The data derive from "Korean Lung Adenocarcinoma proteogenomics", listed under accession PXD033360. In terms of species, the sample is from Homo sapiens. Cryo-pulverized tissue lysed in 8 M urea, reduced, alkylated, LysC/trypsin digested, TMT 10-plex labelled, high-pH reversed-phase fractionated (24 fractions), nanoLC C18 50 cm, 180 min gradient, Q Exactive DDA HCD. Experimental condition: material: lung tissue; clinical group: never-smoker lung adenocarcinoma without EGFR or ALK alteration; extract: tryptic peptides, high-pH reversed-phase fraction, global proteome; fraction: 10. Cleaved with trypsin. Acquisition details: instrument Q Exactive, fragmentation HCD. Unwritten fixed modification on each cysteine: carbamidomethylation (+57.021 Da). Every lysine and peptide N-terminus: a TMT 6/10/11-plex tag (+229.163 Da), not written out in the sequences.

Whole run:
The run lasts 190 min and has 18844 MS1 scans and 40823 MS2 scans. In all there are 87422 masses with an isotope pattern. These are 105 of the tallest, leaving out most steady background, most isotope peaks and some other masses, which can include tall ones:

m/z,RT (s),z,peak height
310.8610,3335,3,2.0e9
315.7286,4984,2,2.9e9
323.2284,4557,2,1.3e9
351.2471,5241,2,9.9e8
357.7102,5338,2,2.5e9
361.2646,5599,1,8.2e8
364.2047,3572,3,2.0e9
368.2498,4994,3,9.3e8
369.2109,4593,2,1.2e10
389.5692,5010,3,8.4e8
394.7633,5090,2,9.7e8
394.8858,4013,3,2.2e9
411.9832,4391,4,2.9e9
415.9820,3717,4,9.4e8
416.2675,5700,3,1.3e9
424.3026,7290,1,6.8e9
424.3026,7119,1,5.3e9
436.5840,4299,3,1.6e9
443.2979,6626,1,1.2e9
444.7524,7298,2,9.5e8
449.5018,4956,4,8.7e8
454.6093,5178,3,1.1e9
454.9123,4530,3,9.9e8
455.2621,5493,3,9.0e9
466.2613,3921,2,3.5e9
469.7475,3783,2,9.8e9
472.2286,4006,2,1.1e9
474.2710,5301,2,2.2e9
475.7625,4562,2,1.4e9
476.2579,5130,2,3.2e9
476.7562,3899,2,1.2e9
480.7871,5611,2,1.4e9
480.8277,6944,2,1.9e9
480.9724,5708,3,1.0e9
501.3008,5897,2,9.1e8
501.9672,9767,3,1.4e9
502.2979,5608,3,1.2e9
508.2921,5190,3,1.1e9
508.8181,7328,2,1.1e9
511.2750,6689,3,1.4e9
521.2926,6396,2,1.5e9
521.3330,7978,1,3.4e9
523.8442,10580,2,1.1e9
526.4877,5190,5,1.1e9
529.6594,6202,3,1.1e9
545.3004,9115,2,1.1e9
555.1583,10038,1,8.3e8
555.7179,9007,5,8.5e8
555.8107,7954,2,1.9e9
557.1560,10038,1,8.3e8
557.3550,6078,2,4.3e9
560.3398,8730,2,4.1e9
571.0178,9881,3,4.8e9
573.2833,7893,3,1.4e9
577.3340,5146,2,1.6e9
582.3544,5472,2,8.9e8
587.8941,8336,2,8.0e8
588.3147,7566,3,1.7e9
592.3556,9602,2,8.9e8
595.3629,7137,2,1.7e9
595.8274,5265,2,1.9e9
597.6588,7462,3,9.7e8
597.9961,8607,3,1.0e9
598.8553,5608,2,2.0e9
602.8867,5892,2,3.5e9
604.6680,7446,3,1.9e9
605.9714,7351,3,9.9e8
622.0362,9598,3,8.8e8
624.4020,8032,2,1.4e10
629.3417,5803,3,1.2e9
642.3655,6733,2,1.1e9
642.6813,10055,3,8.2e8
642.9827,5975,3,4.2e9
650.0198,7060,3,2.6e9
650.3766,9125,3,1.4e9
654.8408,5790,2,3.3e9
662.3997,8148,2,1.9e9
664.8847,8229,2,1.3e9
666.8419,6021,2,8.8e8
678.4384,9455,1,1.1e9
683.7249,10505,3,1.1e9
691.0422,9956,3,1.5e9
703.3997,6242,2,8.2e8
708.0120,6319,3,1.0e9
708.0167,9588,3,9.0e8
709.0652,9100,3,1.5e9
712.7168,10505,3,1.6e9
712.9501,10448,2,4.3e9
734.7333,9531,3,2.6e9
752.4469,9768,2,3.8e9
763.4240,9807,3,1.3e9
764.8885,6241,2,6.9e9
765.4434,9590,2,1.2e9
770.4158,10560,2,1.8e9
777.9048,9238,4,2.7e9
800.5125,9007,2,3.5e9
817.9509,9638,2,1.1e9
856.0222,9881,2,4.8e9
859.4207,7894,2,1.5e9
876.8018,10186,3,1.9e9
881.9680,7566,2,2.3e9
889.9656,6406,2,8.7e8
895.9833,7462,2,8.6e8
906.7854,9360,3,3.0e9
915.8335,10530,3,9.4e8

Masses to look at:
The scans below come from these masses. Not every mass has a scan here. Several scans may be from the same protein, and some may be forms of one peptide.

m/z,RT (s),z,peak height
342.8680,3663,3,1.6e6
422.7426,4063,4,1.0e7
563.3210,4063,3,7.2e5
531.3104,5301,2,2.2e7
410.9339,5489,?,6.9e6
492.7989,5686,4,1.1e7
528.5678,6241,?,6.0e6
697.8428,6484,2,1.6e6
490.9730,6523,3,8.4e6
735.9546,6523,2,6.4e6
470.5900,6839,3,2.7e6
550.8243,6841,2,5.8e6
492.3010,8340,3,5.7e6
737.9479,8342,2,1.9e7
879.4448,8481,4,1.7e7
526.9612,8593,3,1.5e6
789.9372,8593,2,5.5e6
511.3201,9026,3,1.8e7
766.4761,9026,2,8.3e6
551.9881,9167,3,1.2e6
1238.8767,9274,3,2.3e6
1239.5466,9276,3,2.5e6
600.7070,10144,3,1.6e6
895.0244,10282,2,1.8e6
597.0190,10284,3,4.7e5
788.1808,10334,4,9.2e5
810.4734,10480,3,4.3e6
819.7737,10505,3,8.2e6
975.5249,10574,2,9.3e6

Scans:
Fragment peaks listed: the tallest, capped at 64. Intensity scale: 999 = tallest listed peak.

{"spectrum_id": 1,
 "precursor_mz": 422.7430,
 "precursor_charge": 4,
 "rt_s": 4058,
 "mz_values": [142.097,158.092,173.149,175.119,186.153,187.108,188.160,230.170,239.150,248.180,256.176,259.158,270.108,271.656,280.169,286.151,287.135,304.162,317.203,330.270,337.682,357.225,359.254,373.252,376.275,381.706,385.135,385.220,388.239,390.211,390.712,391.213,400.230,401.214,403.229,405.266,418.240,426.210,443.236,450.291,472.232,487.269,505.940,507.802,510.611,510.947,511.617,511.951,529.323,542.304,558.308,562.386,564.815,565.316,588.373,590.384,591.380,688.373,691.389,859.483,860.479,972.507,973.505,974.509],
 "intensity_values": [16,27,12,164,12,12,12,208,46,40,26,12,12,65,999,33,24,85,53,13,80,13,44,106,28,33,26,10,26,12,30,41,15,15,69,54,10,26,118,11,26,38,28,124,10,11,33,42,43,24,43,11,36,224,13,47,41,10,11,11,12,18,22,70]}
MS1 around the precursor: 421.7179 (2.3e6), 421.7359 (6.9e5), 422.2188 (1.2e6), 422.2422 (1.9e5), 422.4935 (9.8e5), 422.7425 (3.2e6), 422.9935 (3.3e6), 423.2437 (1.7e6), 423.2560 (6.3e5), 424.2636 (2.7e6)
Possible peptides: {"SAKPGDDVRER": "99%"}
From: Succinyl-CoA:3-ketoacid coenzyme A transferase 1, mitochondrial (OXCT1, P55809)
Peak labels: y1-NH3 158.092, y1 175.119, tag ion 230.170, int(VR) 256.176, int(PGD) 270.108, y4-NH3²⁺ 271.656, y4²⁺ 280.169, y2-H2O 286.151, y2-NH3 287.135, y2 304.162, b1 317.203, y5²⁺ 337.682, b3²⁺ 373.252, int(PGDD) 385.135, int(VRE) 385.220, b2 388.239, precursor-H2O⁴⁺ 418.240, y3-NH3 443.236, b5²⁺ 450.291, y8²⁺ 472.232, b6²⁺ 507.802, y4-NH3 542.304, b7²⁺ 565.316

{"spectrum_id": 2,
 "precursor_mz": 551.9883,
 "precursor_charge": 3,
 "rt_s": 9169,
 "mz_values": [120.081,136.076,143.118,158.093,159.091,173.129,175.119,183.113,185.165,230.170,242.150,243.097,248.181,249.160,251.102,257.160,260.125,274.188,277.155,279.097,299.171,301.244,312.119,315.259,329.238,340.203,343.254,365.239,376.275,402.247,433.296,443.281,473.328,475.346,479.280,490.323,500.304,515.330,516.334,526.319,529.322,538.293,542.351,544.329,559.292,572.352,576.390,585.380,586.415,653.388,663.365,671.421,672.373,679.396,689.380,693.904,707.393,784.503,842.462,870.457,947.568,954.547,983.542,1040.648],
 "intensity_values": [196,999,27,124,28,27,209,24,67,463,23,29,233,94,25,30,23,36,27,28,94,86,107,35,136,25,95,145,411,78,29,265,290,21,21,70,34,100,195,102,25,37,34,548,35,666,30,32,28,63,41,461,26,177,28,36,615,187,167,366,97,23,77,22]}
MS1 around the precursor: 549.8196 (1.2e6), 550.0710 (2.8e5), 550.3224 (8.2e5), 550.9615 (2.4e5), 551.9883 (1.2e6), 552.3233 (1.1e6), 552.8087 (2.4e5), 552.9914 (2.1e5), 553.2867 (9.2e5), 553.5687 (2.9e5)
Possible peptides: {"VNTYYIVGLQVR": "99%"}
From: Zymogen granule membrane protein 16 (ZG16, O60844)
Peak labels: imm(Y) 136.076, y1-NH3 158.093, y1 175.119, tag ion 230.170, int(LQ) 242.150, int(YI-CO) 249.160, y2-NH3 257.160, y2 274.188, int(YI) 277.155, int(GLQ) 299.171, a1 301.244, b1 329.238, y3 402.247, b2 443.281, y4 515.330, a3 516.334, b3-H2O 526.319, b3 544.329, y5 572.352, y11²⁺ 663.365, y6 671.421, a4 679.396, b4-H2O 689.380, b4 707.393, y7 784.503, a5 842.462, b5 870.457, y8 947.568, b6 983.542

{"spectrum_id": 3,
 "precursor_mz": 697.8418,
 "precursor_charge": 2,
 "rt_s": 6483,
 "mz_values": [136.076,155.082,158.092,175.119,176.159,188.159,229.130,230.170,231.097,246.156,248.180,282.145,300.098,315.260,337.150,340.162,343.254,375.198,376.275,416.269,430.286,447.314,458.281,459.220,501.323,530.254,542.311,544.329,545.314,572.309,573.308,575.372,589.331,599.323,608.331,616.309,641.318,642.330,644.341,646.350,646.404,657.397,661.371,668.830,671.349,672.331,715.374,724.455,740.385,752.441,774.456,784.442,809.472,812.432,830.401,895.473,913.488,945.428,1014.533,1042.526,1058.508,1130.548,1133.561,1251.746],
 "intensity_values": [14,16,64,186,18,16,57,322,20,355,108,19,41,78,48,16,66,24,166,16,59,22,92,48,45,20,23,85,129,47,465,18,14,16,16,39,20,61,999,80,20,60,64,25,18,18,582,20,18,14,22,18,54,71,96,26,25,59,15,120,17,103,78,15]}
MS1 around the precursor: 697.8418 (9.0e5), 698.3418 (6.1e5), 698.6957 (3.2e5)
Possible peptides: no peptide assigned

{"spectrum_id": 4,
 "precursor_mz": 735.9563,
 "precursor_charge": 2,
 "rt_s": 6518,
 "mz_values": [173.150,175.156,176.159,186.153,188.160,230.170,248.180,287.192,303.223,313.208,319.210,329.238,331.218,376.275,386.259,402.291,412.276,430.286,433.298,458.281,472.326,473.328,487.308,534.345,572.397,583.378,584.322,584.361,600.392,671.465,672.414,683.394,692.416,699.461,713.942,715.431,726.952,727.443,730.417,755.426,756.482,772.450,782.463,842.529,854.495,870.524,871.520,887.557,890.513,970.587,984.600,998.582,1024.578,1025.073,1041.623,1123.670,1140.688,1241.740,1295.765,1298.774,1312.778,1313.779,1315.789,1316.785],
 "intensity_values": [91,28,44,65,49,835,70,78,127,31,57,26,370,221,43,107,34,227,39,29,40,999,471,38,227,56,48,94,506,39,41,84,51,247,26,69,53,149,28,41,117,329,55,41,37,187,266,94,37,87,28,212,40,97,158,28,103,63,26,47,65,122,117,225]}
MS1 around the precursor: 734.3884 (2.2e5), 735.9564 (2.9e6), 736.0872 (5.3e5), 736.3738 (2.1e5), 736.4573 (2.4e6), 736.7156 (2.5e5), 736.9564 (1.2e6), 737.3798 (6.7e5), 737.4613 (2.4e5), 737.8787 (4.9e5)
Possible peptides: {"TVGIVGNQPK": "99%"}
From: Propionyl-CoA carboxylase beta chain, mitochondrial (PCCB, P05166)
Peak labels: tag ion 230.170, a1 303.223, b1 331.218, y1 376.275, a2 402.291, b2-H2O 412.276, b2 430.286, y2 473.328, b3 487.308, a4 572.397, y3-H2O 583.378, y3-NH3 584.361, b4 600.392, a5 671.465, b5 699.461, y4 715.431, precursor-H2O²⁺ 726.952, precursor-NH3²⁺ 727.443, y5-NH3 755.426, b6 756.482, y5 772.450, a7 842.529, y6-NH3 854.495, b7 870.524, y6 871.520, a8 970.587, y7 984.600, b8 998.582, y8 1041.623, y9-NH3 1123.670, y9 1140.688

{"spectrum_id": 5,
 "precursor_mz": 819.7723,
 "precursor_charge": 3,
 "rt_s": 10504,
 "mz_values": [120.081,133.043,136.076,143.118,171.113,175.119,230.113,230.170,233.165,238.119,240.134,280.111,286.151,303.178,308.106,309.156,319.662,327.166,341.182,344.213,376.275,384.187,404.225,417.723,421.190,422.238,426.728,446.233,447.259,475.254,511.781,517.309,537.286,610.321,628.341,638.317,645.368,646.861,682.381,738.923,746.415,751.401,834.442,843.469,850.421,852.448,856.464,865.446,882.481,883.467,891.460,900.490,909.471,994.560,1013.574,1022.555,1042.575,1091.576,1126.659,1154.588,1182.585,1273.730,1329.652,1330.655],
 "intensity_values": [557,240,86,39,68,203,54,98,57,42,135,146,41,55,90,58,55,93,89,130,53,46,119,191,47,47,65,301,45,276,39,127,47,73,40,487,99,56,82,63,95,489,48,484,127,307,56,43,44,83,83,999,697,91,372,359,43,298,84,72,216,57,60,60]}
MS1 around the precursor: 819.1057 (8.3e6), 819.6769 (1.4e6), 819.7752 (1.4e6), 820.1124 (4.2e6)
Possible peptides: {"NMYLTGLCFLLGPTQLTQR isolated at M+2": "99%"}
From: Integrin alpha-X (ITGAX, P20702)
Peak labels: imm(F) 120.081, imm(C(cam)) 133.043, imm(Y) 136.076, int(GL-CO) 143.118, int(GL) 171.113, y1 175.119, int(TQ) 230.113, tag ion 230.170, int(CF-CO) 280.111, y2-NH3 286.151, y2 303.178, int(CF) 308.106, int(PTQ-H2O) 309.156, int(PTQ) 327.166, b1 344.213, int(GPTQ) 384.187, y3 404.225, int(LCF) 421.190, y7²⁺ 422.238, a2 447.259, b2 475.254, y4 517.309, a3 610.321, y5-NH3 628.341, b3 638.317, y5 645.368, y6 746.415, b4 751.401, b5-H2O 834.442, y7 843.469, b5 852.448, y8-H2O 882.481, y8-NH3 883.467, b6-H2O 891.460, y8 900.490, b6 909.471, a7 994.560, y9 1013.574, b7 1022.555, y10 1126.659, a8 1154.588, b8 1182.585, y11 1273.730, b9 1329.652, b9 isotope 1330.655

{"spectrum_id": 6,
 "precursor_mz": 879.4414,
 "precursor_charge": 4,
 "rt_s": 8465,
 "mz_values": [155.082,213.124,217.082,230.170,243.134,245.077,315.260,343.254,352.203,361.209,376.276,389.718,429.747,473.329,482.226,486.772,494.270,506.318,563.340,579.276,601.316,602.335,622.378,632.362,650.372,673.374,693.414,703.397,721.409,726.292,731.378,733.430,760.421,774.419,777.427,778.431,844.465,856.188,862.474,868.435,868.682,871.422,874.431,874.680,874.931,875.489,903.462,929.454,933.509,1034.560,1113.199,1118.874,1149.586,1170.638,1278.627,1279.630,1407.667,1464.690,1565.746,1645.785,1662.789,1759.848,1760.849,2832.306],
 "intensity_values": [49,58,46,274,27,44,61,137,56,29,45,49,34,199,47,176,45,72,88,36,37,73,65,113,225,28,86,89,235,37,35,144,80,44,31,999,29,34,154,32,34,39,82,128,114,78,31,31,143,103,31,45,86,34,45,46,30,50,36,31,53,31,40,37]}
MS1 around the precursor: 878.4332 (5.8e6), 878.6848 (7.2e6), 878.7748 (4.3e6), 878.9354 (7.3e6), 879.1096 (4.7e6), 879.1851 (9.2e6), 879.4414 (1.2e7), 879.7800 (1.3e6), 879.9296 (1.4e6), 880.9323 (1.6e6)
Possible peptides: unassigned

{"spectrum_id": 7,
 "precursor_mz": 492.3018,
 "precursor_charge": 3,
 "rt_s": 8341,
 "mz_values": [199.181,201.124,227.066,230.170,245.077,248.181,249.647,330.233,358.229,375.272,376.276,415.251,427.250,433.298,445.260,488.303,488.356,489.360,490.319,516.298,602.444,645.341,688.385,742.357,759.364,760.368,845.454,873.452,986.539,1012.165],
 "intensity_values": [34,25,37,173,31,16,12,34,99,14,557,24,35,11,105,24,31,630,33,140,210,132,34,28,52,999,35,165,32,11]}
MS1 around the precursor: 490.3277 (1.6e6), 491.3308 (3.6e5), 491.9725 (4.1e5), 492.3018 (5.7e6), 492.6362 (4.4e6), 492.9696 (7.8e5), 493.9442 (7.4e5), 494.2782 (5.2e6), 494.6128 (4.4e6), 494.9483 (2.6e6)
Possible peptides: {"QSAEDILLK": "99%"}
From: Laminin subunit beta-1 (LAMB1, P07942)
Peak labels: int(ED-H2O) 227.066, tag ion 230.170, int(ED) 245.077, a1 330.233, b1 358.229, y1 376.276, b2-H2O 427.250, b2 445.260, a3 488.303, y2 489.360, b3 516.298, y3 602.444, b4 645.341, b5-H2O 742.357, b5 760.368, a6 845.454, b6 873.452, b7 986.539

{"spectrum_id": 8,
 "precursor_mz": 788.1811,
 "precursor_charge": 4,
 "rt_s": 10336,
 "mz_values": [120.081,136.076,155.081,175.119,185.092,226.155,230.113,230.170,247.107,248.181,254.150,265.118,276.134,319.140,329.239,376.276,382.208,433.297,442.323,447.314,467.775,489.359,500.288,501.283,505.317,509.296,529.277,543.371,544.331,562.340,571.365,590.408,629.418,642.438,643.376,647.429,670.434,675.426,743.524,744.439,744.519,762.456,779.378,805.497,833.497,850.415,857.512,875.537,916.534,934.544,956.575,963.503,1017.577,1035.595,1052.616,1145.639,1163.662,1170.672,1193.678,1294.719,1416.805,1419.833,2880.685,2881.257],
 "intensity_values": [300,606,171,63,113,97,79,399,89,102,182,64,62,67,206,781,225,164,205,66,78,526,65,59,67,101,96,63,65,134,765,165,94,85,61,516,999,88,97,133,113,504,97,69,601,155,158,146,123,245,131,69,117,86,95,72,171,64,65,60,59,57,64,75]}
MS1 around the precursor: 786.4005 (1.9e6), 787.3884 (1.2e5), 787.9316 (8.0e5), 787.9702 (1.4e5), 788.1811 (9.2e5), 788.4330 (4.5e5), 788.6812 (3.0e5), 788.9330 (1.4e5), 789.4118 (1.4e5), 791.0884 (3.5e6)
Possible peptides: {"VLEVYTTQPGVQFYTGNFLDGTLK isolated at M+1": "99%"}
From: Galactose mutarotase (GALM, Q96C23)
Peak labels: imm(F) 120.081, imm(Y) 136.076, int(PG) 155.081, int(TQ) 230.113, tag ion 230.170, int(YT-H2O) 247.107, int(PGV) 254.150, int(YT) 265.118, int(QF) 276.134, int(GNF) 319.140, b1 329.239, y1 376.276, int(QPGV) 382.208, b2 442.323, y2 489.359, int(PGVQF) 529.277, a3 543.371, b3 571.365, y3 590.408, y4-H2O 629.418, a4 642.438, y4 647.429, b4 670.434, y5-H2O 744.439, y5 762.456, a5 805.497, b5 833.497, y6 875.537, b6-H2O 916.534, b6 934.544, b7-H2O 1017.577, b7 1035.595, b8-H2O 1145.639, y9 1193.678, y10 1294.719, b11 1416.805

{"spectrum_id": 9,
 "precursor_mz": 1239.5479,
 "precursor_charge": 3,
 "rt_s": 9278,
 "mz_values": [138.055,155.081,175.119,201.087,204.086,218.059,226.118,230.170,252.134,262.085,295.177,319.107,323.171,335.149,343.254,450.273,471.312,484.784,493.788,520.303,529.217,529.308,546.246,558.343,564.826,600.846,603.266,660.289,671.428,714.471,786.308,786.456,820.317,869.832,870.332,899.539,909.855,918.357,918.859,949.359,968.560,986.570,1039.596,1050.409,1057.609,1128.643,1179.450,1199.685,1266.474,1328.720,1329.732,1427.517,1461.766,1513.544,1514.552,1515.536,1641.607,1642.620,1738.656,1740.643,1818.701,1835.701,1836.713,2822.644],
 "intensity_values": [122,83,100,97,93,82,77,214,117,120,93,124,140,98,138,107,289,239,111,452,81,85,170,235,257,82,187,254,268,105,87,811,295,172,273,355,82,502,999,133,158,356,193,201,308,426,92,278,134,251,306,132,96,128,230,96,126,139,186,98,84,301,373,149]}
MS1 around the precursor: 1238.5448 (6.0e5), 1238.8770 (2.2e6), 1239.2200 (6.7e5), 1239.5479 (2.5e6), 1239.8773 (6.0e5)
Possible peptides: {"LQSLDLSAAAEMTCGTPPGASCSETECGGPNCR isolated at M+3": "99%"}
From: Laminin subunit beta-1 (LAMB1, P07942)
Peak labels: int(PG) 155.081, y1 175.119, int(AE) 201.087, int(CG) 218.059, int(PGA) 226.118, tag ion 230.170, int(PPG) 252.134, int(TC) 262.085, int(TCG) 319.107, int(PPGA) 323.171, y2 335.149, b1 343.254, b2 471.312, y4-NH3 529.217, y4 546.246, b3 558.343, y5 603.266, y6 660.289, b4 671.428, b5 786.456, y7 820.317, y16²⁺ 869.832, y16²⁺ isotope 870.332, b6 899.539, y17²⁺ 918.357, y17²⁺ isotope 918.859, y8 949.359, b7-H2O 968.560, b7 986.570, b8-H2O 1039.596, y9 1050.409, b8 1057.609, b9 1128.643, y10 1179.450, b10 1199.685, y11 1266.474, b11 1328.720, b11 isotope 1329.732, y13 1513.544, y13 isotope 1514.552, y15 1641.607, y15 isotope 1642.620, y16 1738.656, y17 1835.701, y17 isotope 1836.713

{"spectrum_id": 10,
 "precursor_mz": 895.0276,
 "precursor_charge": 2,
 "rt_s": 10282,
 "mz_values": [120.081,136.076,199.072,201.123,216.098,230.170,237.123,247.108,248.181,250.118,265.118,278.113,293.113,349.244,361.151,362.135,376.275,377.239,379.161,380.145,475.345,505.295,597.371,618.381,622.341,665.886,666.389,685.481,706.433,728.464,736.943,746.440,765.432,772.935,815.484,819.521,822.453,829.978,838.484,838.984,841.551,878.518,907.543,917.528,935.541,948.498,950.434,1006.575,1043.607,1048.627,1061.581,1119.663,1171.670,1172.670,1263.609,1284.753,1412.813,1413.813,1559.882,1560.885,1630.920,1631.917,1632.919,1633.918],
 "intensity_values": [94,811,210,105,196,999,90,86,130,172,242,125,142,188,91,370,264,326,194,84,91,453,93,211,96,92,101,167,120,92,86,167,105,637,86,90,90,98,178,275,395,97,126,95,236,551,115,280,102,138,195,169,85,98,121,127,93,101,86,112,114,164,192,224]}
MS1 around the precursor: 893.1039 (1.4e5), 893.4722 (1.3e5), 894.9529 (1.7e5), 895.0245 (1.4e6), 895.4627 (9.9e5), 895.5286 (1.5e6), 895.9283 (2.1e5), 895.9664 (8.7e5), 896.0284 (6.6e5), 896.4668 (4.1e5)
Possible peptides: {"FQLQSDLLRVDII": "99%"}
From: Galactose mutarotase (GALM, Q96C23)
Peak labels: imm(F) 120.081, tag ion 230.170, a1 349.244, b1 377.239, b2 505.295, y5-H2O 597.371, b3 618.381, b9²⁺ 665.886, b9²⁺ isotope 666.389, y6 728.464, b4 746.440, b11²⁺ 772.935, y7 841.551, b6 948.498, y9 1043.607, b7 1061.581, y10 1171.670, y10 isotope 1172.670, y11 1284.753, y12 1412.813, y12 isotope 1413.813

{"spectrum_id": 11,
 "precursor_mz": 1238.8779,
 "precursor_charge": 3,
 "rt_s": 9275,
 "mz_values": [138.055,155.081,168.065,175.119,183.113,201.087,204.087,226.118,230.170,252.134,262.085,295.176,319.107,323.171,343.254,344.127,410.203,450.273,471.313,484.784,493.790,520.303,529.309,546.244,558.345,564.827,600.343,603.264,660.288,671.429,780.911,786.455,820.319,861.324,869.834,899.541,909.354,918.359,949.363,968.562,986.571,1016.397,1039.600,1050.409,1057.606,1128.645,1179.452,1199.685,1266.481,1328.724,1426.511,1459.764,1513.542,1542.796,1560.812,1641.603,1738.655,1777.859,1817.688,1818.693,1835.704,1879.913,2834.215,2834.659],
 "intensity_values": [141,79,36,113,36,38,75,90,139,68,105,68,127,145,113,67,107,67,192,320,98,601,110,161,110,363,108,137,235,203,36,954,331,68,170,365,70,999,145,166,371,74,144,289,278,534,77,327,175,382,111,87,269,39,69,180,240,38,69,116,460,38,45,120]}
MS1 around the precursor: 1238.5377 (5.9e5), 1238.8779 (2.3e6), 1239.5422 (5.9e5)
Possible peptides: {"LQSLDLSAAAEMTCGTPPGASCSETECGGPNCR isolated at M+1": "99%"}
From: Laminin subunit beta-1 (LAMB1, P07942)
Peak labels: int(PG) 155.081, y1 175.119, int(AE) 201.087, int(PGA) 226.118, tag ion 230.170, int(PPG) 252.134, int(TC) 262.085, int(TCG) 319.107, int(PPGA) 323.171, b1 343.254, int(PPGAS) 410.203, b2 471.313, y4 546.244, b3 558.345, y5 603.264, y6 660.288, b4 671.429, b5 786.455, y7 820.319, y16-NH3²⁺ 861.324, y16²⁺ 869.834, b6 899.541, y17-H2O²⁺ 909.354, y17²⁺ 918.359, y8 949.363, b7-H2O 968.562, b7 986.571, b8-H2O 1039.600, y9 1050.409, b8 1057.606, b9 1128.645, y10 1179.452, b10 1199.685, y11 1266.481, b11 1328.724, y12 1426.511, b12 1459.764, y13 1513.542, b13-H2O 1542.796, b13 1560.812, y15 1641.603, y16 1738.655, b15 1777.859, y17-H2O 1817.688, y17-NH3 1818.693, y17 1835.704

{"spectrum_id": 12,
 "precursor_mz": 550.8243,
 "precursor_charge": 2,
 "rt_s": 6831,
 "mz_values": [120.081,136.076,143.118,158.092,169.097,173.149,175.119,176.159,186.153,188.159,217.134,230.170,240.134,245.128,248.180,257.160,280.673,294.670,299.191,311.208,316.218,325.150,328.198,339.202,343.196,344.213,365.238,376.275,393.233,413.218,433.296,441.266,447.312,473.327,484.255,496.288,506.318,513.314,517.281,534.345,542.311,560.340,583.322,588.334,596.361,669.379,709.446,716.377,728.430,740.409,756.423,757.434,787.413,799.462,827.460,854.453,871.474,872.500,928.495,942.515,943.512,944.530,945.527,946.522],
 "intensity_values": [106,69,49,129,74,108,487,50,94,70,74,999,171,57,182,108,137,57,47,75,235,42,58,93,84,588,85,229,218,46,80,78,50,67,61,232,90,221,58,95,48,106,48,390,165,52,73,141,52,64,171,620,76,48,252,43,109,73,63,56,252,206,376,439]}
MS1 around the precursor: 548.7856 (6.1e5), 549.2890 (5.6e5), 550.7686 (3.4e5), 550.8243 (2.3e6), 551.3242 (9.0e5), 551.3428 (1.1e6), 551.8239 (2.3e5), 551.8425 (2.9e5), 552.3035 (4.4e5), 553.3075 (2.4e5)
Possible peptides: {"NPFPAAVR": "98%"}
From: Propionyl-CoA carboxylase beta chain, mitochondrial (PCCB, P05166)
Peak labels: imm(F) 120.081, y1-NH3 158.092, y1 175.119, tag ion 230.170, int(PAA) 240.134, y5²⁺ 257.160, a1 316.218, y3-NH3 328.198, int(PAAV) 339.202, b1 344.213, int(PFPA) 413.218, b2 441.266, int(PFPAA) 484.255, y5-NH3 496.288, y5 513.314, precursor-NH3²⁺ 542.311, a3 560.340, int(PFPAAV) 583.322, b3 588.334, a5 728.430, y7-NH3 740.409, b5 756.423, y7 757.434, a6 799.462, b6 827.460

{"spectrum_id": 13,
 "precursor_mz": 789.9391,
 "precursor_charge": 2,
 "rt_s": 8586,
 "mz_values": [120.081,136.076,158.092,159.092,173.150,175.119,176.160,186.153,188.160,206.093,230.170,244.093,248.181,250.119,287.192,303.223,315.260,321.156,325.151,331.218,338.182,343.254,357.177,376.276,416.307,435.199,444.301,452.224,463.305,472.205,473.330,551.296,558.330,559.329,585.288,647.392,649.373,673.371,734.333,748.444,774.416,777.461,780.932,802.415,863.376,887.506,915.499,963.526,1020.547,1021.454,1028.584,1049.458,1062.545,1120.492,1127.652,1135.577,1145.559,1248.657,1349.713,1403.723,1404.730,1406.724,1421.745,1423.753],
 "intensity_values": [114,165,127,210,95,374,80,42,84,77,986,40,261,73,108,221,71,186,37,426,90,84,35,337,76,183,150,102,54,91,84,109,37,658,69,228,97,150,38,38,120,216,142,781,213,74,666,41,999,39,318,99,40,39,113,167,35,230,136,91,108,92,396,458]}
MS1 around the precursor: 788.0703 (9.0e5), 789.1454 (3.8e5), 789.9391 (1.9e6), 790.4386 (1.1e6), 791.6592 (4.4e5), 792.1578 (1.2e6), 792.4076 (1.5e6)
Possible peptides: {"TLDGGELIVNYR": "99%"}
From: Galactose mutarotase (GALM, Q96C23)
Peak labels: imm(Y) 136.076, y1-NH3 158.092, y1 175.119, tag ion 230.170, int(GGE) 244.093, a1 303.223, y2-NH3 321.156, b1 331.218, y2 338.182, int(GGEL) 357.177, a2 416.307, y3-NH3 435.199, b2 444.301, y3 452.224, y4 551.296, b3 559.329, b5 673.371, a6 774.416, y6 777.461, precursor-H2O²⁺ 780.932, b6 802.415, a7 887.506, b7 915.499, y8 963.526, y9 1020.547, b8 1028.584, b9 1127.652, y10 1135.577, y11 1248.657

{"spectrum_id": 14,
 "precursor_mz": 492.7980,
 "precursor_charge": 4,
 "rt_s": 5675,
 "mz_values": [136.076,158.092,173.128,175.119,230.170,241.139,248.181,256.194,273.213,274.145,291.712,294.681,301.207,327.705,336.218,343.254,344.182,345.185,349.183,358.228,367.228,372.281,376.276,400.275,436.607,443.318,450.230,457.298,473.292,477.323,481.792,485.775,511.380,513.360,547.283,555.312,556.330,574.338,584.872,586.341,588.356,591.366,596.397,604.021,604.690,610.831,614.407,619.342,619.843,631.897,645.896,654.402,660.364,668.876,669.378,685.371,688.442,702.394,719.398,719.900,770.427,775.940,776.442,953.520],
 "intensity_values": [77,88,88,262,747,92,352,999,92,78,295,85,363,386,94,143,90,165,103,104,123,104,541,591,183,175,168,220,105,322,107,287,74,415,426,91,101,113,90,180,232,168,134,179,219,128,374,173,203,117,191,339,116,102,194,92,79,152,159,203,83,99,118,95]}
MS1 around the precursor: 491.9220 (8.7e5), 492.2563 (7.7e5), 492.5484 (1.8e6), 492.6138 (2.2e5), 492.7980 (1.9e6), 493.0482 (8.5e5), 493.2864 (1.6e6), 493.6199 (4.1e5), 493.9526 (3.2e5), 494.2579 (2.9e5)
Possible peptides: {"AVITVQRPGRIPTSSR isolated at M+1": "99%"}
From: Laminin subunit beta-1 (LAMB1, P07942)
Peak labels: y1-NH3 158.092, y1 175.119, tag ion 230.170, a1 273.213, y5²⁺ 274.145, b1 301.207, y3 349.183, a2 372.281, b2 400.275, b10³⁺ 436.607, y4 450.230, y9²⁺ 485.775, b3 513.360, y5 547.283, y10-NH3²⁺ 555.312, y15³⁺ 556.330, b4-H2O 596.397, b4 614.407, y11-NH3²⁺ 619.342, y11-NH3²⁺ isotope 619.843, b10-NH3²⁺ 645.896, b10²⁺ 654.402, y6 660.364, y12-NH3²⁺ 668.876, y12-NH3²⁺ isotope 669.378, y13-NH3²⁺ 719.398, y13-NH3²⁺ isotope 719.900, y14-NH3²⁺ 775.940, y14-NH3²⁺ isotope 776.442, y9-NH3 953.520

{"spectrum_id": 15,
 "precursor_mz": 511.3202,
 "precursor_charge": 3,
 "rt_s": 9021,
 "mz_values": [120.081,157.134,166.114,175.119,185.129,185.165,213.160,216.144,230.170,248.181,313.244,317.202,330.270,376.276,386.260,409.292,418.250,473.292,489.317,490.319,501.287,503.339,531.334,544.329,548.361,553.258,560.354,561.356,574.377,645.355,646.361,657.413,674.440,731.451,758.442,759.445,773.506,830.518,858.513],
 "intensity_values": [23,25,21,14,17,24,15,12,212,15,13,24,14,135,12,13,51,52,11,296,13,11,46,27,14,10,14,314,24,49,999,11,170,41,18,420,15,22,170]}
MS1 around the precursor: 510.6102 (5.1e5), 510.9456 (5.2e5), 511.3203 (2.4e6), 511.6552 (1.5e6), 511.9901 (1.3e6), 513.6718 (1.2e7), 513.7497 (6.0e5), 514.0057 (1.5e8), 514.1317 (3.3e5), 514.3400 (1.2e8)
Possible peptides: {"STLDIVLANK": "99%"}
From: Ribonucleoside-diphosphate reductase large subunit (RRM1, P23921)
Peak labels: int(LA-CO) 157.134, int(LA) 185.129, int(IV-CO) 185.165, int(IV) 213.160, tag ion 230.170, b1 317.202, y1 376.276, b2 418.250, y2-NH3 473.292, y2 490.319, a3 503.339, b3 531.334, y3-NH3 544.329, y3 561.356, b4 646.361, y4-NH3 657.413, y4 674.440, a5 731.451, b5 759.445, y5 773.506, a6 830.518, b6 858.513

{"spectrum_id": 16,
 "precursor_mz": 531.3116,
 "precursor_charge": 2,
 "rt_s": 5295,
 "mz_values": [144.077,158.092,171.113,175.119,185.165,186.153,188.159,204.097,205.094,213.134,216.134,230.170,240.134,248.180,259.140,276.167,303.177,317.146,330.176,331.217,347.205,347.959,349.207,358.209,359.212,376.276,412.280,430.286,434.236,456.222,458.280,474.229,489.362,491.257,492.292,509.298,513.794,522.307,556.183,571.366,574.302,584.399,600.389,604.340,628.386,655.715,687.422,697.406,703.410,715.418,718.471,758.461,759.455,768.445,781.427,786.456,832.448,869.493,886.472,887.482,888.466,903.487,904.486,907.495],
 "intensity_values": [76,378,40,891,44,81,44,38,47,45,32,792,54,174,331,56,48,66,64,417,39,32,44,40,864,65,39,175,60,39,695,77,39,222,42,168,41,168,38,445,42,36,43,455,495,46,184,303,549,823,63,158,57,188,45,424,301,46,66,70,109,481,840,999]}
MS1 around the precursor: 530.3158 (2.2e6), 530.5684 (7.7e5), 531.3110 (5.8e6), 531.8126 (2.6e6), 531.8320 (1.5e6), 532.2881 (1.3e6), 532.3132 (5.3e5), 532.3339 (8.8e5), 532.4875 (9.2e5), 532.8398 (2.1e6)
Possible peptides: {"EVLGSATR": "99%"}
From: UDP-N-acetylhexosamine pyrophosphorylase (UAP1, Q16222)
Peak labels: y1-NH3 158.092, int(LG) 171.113, y1 175.119, tag ion 230.170, y2-NH3 259.140, y2 276.167, int(GSAT) 317.146, y3-NH3 330.176, a1 331.217, y3 347.205, b1 359.212, a2 430.286, y4 434.236, b2 458.280, y5-NH3 474.229, y5 491.257, precursor-H2O²⁺ 522.307, b3 571.366, a4 600.389, y6 604.340, b4 628.386, a5 687.422, b5-H2O 697.406, y7 703.410, b5 715.418, a6 758.461, b6-H2O 768.445, b6 786.456, b7-H2O 869.493

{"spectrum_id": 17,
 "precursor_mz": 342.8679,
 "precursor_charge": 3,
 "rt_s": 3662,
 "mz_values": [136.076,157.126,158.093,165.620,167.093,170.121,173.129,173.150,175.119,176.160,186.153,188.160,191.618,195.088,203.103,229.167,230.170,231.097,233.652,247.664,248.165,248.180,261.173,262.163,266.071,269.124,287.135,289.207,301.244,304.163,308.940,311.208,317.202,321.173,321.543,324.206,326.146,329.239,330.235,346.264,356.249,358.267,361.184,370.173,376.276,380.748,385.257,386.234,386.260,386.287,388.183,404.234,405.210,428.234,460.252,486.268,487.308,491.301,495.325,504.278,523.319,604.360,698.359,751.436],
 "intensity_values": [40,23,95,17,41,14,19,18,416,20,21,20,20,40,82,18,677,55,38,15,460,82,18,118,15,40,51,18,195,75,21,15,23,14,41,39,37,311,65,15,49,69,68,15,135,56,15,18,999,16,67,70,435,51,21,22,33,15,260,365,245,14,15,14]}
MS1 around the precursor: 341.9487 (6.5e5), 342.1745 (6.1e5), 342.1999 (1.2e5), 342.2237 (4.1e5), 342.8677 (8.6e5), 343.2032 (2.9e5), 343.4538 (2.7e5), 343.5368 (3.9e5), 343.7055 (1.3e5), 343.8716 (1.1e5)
Possible peptides: {"VGHVTER": "99%"}
From: RNA-binding protein 39 (RBM39, Q14498) (or a close relative)
Peak labels: y1-NH3 158.093, int(GH-CO) 167.093, y1 175.119, int(GH) 195.088, int(TE-CO) 203.103, tag ion 230.170, int(TE) 231.097, b3²⁺ 262.163, y2-NH3 287.135, a1 301.244, y2 304.163, y5²⁺ 321.173, b1 329.239, a2 358.267, b2 386.260, y3-NH3 388.183, y3 405.210, y4-H2O 486.268, a3 495.325, y4 504.278, b3 523.319, y6 698.359

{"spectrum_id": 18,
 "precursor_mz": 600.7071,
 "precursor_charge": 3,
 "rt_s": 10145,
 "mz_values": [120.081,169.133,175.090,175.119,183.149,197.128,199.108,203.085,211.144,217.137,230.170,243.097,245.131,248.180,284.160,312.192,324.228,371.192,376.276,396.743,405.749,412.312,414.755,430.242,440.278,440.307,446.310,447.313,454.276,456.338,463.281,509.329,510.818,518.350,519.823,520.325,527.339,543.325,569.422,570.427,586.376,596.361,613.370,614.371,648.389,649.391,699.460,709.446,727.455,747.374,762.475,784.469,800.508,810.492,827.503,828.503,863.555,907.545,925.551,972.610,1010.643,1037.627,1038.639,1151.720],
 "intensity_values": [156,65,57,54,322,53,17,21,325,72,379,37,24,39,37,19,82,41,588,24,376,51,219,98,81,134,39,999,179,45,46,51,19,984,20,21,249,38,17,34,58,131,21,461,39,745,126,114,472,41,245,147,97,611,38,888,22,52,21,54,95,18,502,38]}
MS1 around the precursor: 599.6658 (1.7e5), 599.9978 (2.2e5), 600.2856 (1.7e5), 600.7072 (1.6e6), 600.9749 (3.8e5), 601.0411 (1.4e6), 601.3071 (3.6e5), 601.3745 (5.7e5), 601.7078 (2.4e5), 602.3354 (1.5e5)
Possible peptides: {"PLSSLTPLIMAAK": "99%"}
From: Serine/threonine-protein kinase PAK 2 (PAK2, Q13177)
Peak labels: int(MA-CO) 175.090, int(PL-CO) 183.149, int(TP) 199.108, int(MA) 203.085, int(PL) 211.144, int(IM-CO) 217.137, tag ion 230.170, int(IM) 245.131, int(LTP) 312.192, int(PLI) 324.228, y1 376.276, a2 412.312, b2 440.307, y2 447.313, y11³⁺ 454.276, b3-H2O 509.329, y3 518.350, b3 527.339, a4 586.376, b4-H2O 596.361, b4 614.371, y4 649.391, a5 699.460, b5-H2O 709.446, b5 727.455, y5 762.475, a6 800.508, b6-H2O 810.492, b6 828.503, b7-H2O 907.545, b7 925.551, y7 972.610, a8 1010.643, b8 1038.639, b9 1151.720

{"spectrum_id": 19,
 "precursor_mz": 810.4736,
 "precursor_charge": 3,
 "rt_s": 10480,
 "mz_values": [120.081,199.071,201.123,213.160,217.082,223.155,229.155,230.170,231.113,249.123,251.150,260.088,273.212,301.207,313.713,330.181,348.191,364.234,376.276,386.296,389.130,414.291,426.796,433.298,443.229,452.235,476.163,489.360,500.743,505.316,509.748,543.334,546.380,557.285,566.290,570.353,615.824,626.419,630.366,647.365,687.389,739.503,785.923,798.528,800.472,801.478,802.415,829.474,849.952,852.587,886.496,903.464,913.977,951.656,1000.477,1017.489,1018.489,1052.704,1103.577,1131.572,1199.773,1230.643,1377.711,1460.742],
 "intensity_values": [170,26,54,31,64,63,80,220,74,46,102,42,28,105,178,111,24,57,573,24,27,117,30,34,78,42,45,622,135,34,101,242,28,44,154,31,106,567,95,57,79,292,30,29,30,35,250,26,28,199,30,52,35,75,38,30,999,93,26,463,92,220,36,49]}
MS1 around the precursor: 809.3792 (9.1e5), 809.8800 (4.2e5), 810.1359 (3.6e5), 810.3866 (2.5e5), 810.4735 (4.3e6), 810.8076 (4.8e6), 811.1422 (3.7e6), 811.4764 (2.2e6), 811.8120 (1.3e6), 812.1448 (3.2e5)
Possible peptides: {"AIESGDTDLVFTVLLHLK": "99%"}
From: Vacuolar protein sorting-associated protein 16 homolog (VPS16, Q9H269)
Peak labels: imm(F) 120.081, int(ES-H2O) 199.071, int(TV) 201.123, int(LV) 213.160, int(ES) 217.082, int(LH-CO) 223.155, tag ion 230.170, int(FT-H2O) 231.113, int(FT) 249.123, int(LH) 251.150, int(SGD) 260.088, a1 273.212, b1 301.207, y3²⁺ 313.713, int(VFT-H2O) 330.181, int(VFT) 348.191, int(LLH) 364.234, y1 376.276, a2 386.296, int(ESGD) 389.130, b2 414.291, y5²⁺ 426.796, y2 489.360, b3 543.334, y3 626.419, b4 630.366, b5 687.389, y4 739.503, b6 802.415, y5 852.587, b7 903.464, y6 951.656, b8-H2O 1000.477, b8 1018.489, y7 1052.704, a9 1103.577, b9 1131.572, y8 1199.773, b10 1230.643, b11 1377.711, b12-H2O 1460.742

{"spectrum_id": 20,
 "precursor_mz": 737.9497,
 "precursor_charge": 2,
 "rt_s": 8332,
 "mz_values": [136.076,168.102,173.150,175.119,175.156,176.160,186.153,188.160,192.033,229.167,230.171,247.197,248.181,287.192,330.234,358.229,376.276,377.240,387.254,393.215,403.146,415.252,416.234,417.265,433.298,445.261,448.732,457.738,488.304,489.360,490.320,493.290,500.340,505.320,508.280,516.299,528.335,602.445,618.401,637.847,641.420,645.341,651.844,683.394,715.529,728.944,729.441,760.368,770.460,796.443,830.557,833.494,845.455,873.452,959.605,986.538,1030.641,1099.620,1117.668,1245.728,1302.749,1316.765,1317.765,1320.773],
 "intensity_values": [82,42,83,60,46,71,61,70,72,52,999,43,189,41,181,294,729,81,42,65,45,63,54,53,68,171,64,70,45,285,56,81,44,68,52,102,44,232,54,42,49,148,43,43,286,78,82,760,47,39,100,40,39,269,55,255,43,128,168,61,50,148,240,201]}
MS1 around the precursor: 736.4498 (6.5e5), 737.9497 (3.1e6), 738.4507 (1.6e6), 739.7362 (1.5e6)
The same neutral mass as scan 7, at another charge and at about the same time. Recurring here: that scan's b3, b4, b5, b6, b7, y1, y2 and y3.
Possible peptides: {"QSAEDILLK": "99%"}
From: Laminin subunit beta-1 (LAMB1, P07942)
Peak labels: tag ion 230.171, a1 330.234, b1 358.229, y1 376.276, int(SAED) 403.146, a2 417.265, b2 445.261, a3 488.304, y2 489.360, b3 516.299, y3 602.445, b4 645.341, y4 715.529, precursor-H2O²⁺ 728.944, precursor-NH3²⁺ 729.441, b5 760.368, y5 830.557, a6 845.455, b6 873.452, y6 959.605, b7 986.538, y7 1030.641, b8 1099.620, y8 1117.668

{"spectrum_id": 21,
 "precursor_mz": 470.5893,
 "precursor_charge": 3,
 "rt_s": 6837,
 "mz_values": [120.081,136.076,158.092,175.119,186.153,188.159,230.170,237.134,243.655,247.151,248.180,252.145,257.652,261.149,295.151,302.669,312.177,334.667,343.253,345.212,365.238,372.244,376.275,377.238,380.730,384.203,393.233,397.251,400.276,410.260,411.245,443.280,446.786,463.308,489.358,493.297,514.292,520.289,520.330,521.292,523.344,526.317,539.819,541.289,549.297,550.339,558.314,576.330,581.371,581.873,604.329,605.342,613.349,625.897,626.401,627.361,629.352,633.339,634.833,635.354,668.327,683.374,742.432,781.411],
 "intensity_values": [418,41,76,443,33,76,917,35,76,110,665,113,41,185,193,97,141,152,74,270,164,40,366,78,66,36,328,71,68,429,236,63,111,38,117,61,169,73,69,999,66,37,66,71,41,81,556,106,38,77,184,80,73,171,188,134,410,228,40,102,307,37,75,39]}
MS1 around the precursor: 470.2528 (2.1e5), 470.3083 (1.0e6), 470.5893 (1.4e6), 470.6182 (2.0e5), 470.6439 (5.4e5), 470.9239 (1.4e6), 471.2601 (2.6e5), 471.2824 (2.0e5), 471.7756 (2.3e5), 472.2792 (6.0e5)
Possible peptides: {"YQM(ox)LAFVHR": "99%"}
From: ARF GTPase-activating protein GIT2 (GIT2, Q14161)
Peak labels: imm(F) 120.081, imm(Y) 136.076, y1-NH3 158.092, y1 175.119, tag ion 230.170, int(VH) 237.134, y2-NH3 295.151, y2 312.177, a1 365.238, int(FVH) 384.203, b1 393.233, y3 411.245, a2 493.297, b2 521.292, y4-NH3 541.289, y4 558.314, b3-CH4SO 604.329, y5 629.352, b3 668.327, y6 742.432, b4 781.411

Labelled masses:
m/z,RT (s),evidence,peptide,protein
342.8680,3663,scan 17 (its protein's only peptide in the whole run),VGHVTER,RBM39 (or a close relative) (rests on one peptide)
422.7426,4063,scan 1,SAKPGDDVRER,OXCT1
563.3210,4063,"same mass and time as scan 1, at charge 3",SAKPGDDVRER,OXCT1
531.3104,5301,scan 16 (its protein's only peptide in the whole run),EVLGSATR,UAP1 (rests on one peptide)
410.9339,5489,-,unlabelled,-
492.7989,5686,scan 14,AVITVQRPGRIPTSSR isolated at M+1,LAMB1
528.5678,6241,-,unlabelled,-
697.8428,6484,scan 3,unlabelled,-
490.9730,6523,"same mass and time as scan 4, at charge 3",TVGIVGNQPK,PCCB
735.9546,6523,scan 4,TVGIVGNQPK,PCCB
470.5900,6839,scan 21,YQM(ox)LAFVHR,GIT2
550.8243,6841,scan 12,NPFPAAVR,PCCB
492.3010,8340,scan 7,QSAEDILLK,LAMB1
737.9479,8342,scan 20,QSAEDILLK,LAMB1
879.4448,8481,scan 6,unlabelled,-
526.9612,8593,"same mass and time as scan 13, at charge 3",TLDGGELIVNYR,GALM
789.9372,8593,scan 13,TLDGGELIVNYR,GALM
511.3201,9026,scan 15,STLDIVLANK,RRM1
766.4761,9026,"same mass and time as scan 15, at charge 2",STLDIVLANK,RRM1
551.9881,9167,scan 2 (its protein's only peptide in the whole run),VNTYYIVGLQVR,ZG16 (rests on one peptide)
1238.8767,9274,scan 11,LQSLDLSAAAEMTCGTPPGASCSETECGGPNCR isolated at M+1,LAMB1
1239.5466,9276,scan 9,LQSLDLSAAAEMTCGTPPGASCSETECGGPNCR isolated at M+3,LAMB1
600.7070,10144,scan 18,PLSSLTPLIMAAK,PAK2
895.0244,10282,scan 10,FQLQSDLLRVDII,GALM
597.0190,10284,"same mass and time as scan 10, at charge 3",FQLQSDLLRVDII,GALM
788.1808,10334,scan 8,VLEVYTTQPGVQFYTGNFLDGTLK isolated at M+1,GALM
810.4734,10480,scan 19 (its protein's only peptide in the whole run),AIESGDTDLVFTVLLHLK,VPS16 (rests on one peptide)
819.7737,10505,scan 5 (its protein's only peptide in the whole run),NMYLTGLCFLLGPTQLTQR isolated at M+2,ITGAX (rests on one peptide)
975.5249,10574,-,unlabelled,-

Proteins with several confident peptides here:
- Scans 4 and 12: 2 peptides of Propionyl-CoA carboxylase beta chain, mitochondrial (PCCB, P05166). These scans cover residues 351-360 and 492-499 of its 539 residues.
- Scans 7, 9, 11, 14 and 20: 3 peptides of Laminin subunit beta-1 (LAMB1, P07942). These scans cover residues 627-642, 1385-1417 and 1477-1485 of its 1786 residues.
- Scans 8, 10 and 13: 3 peptides of Galactose mutarotase (GALM, Q96C23). These scans cover residues 22-34, 151-162 and 268-291 of its 342 residues.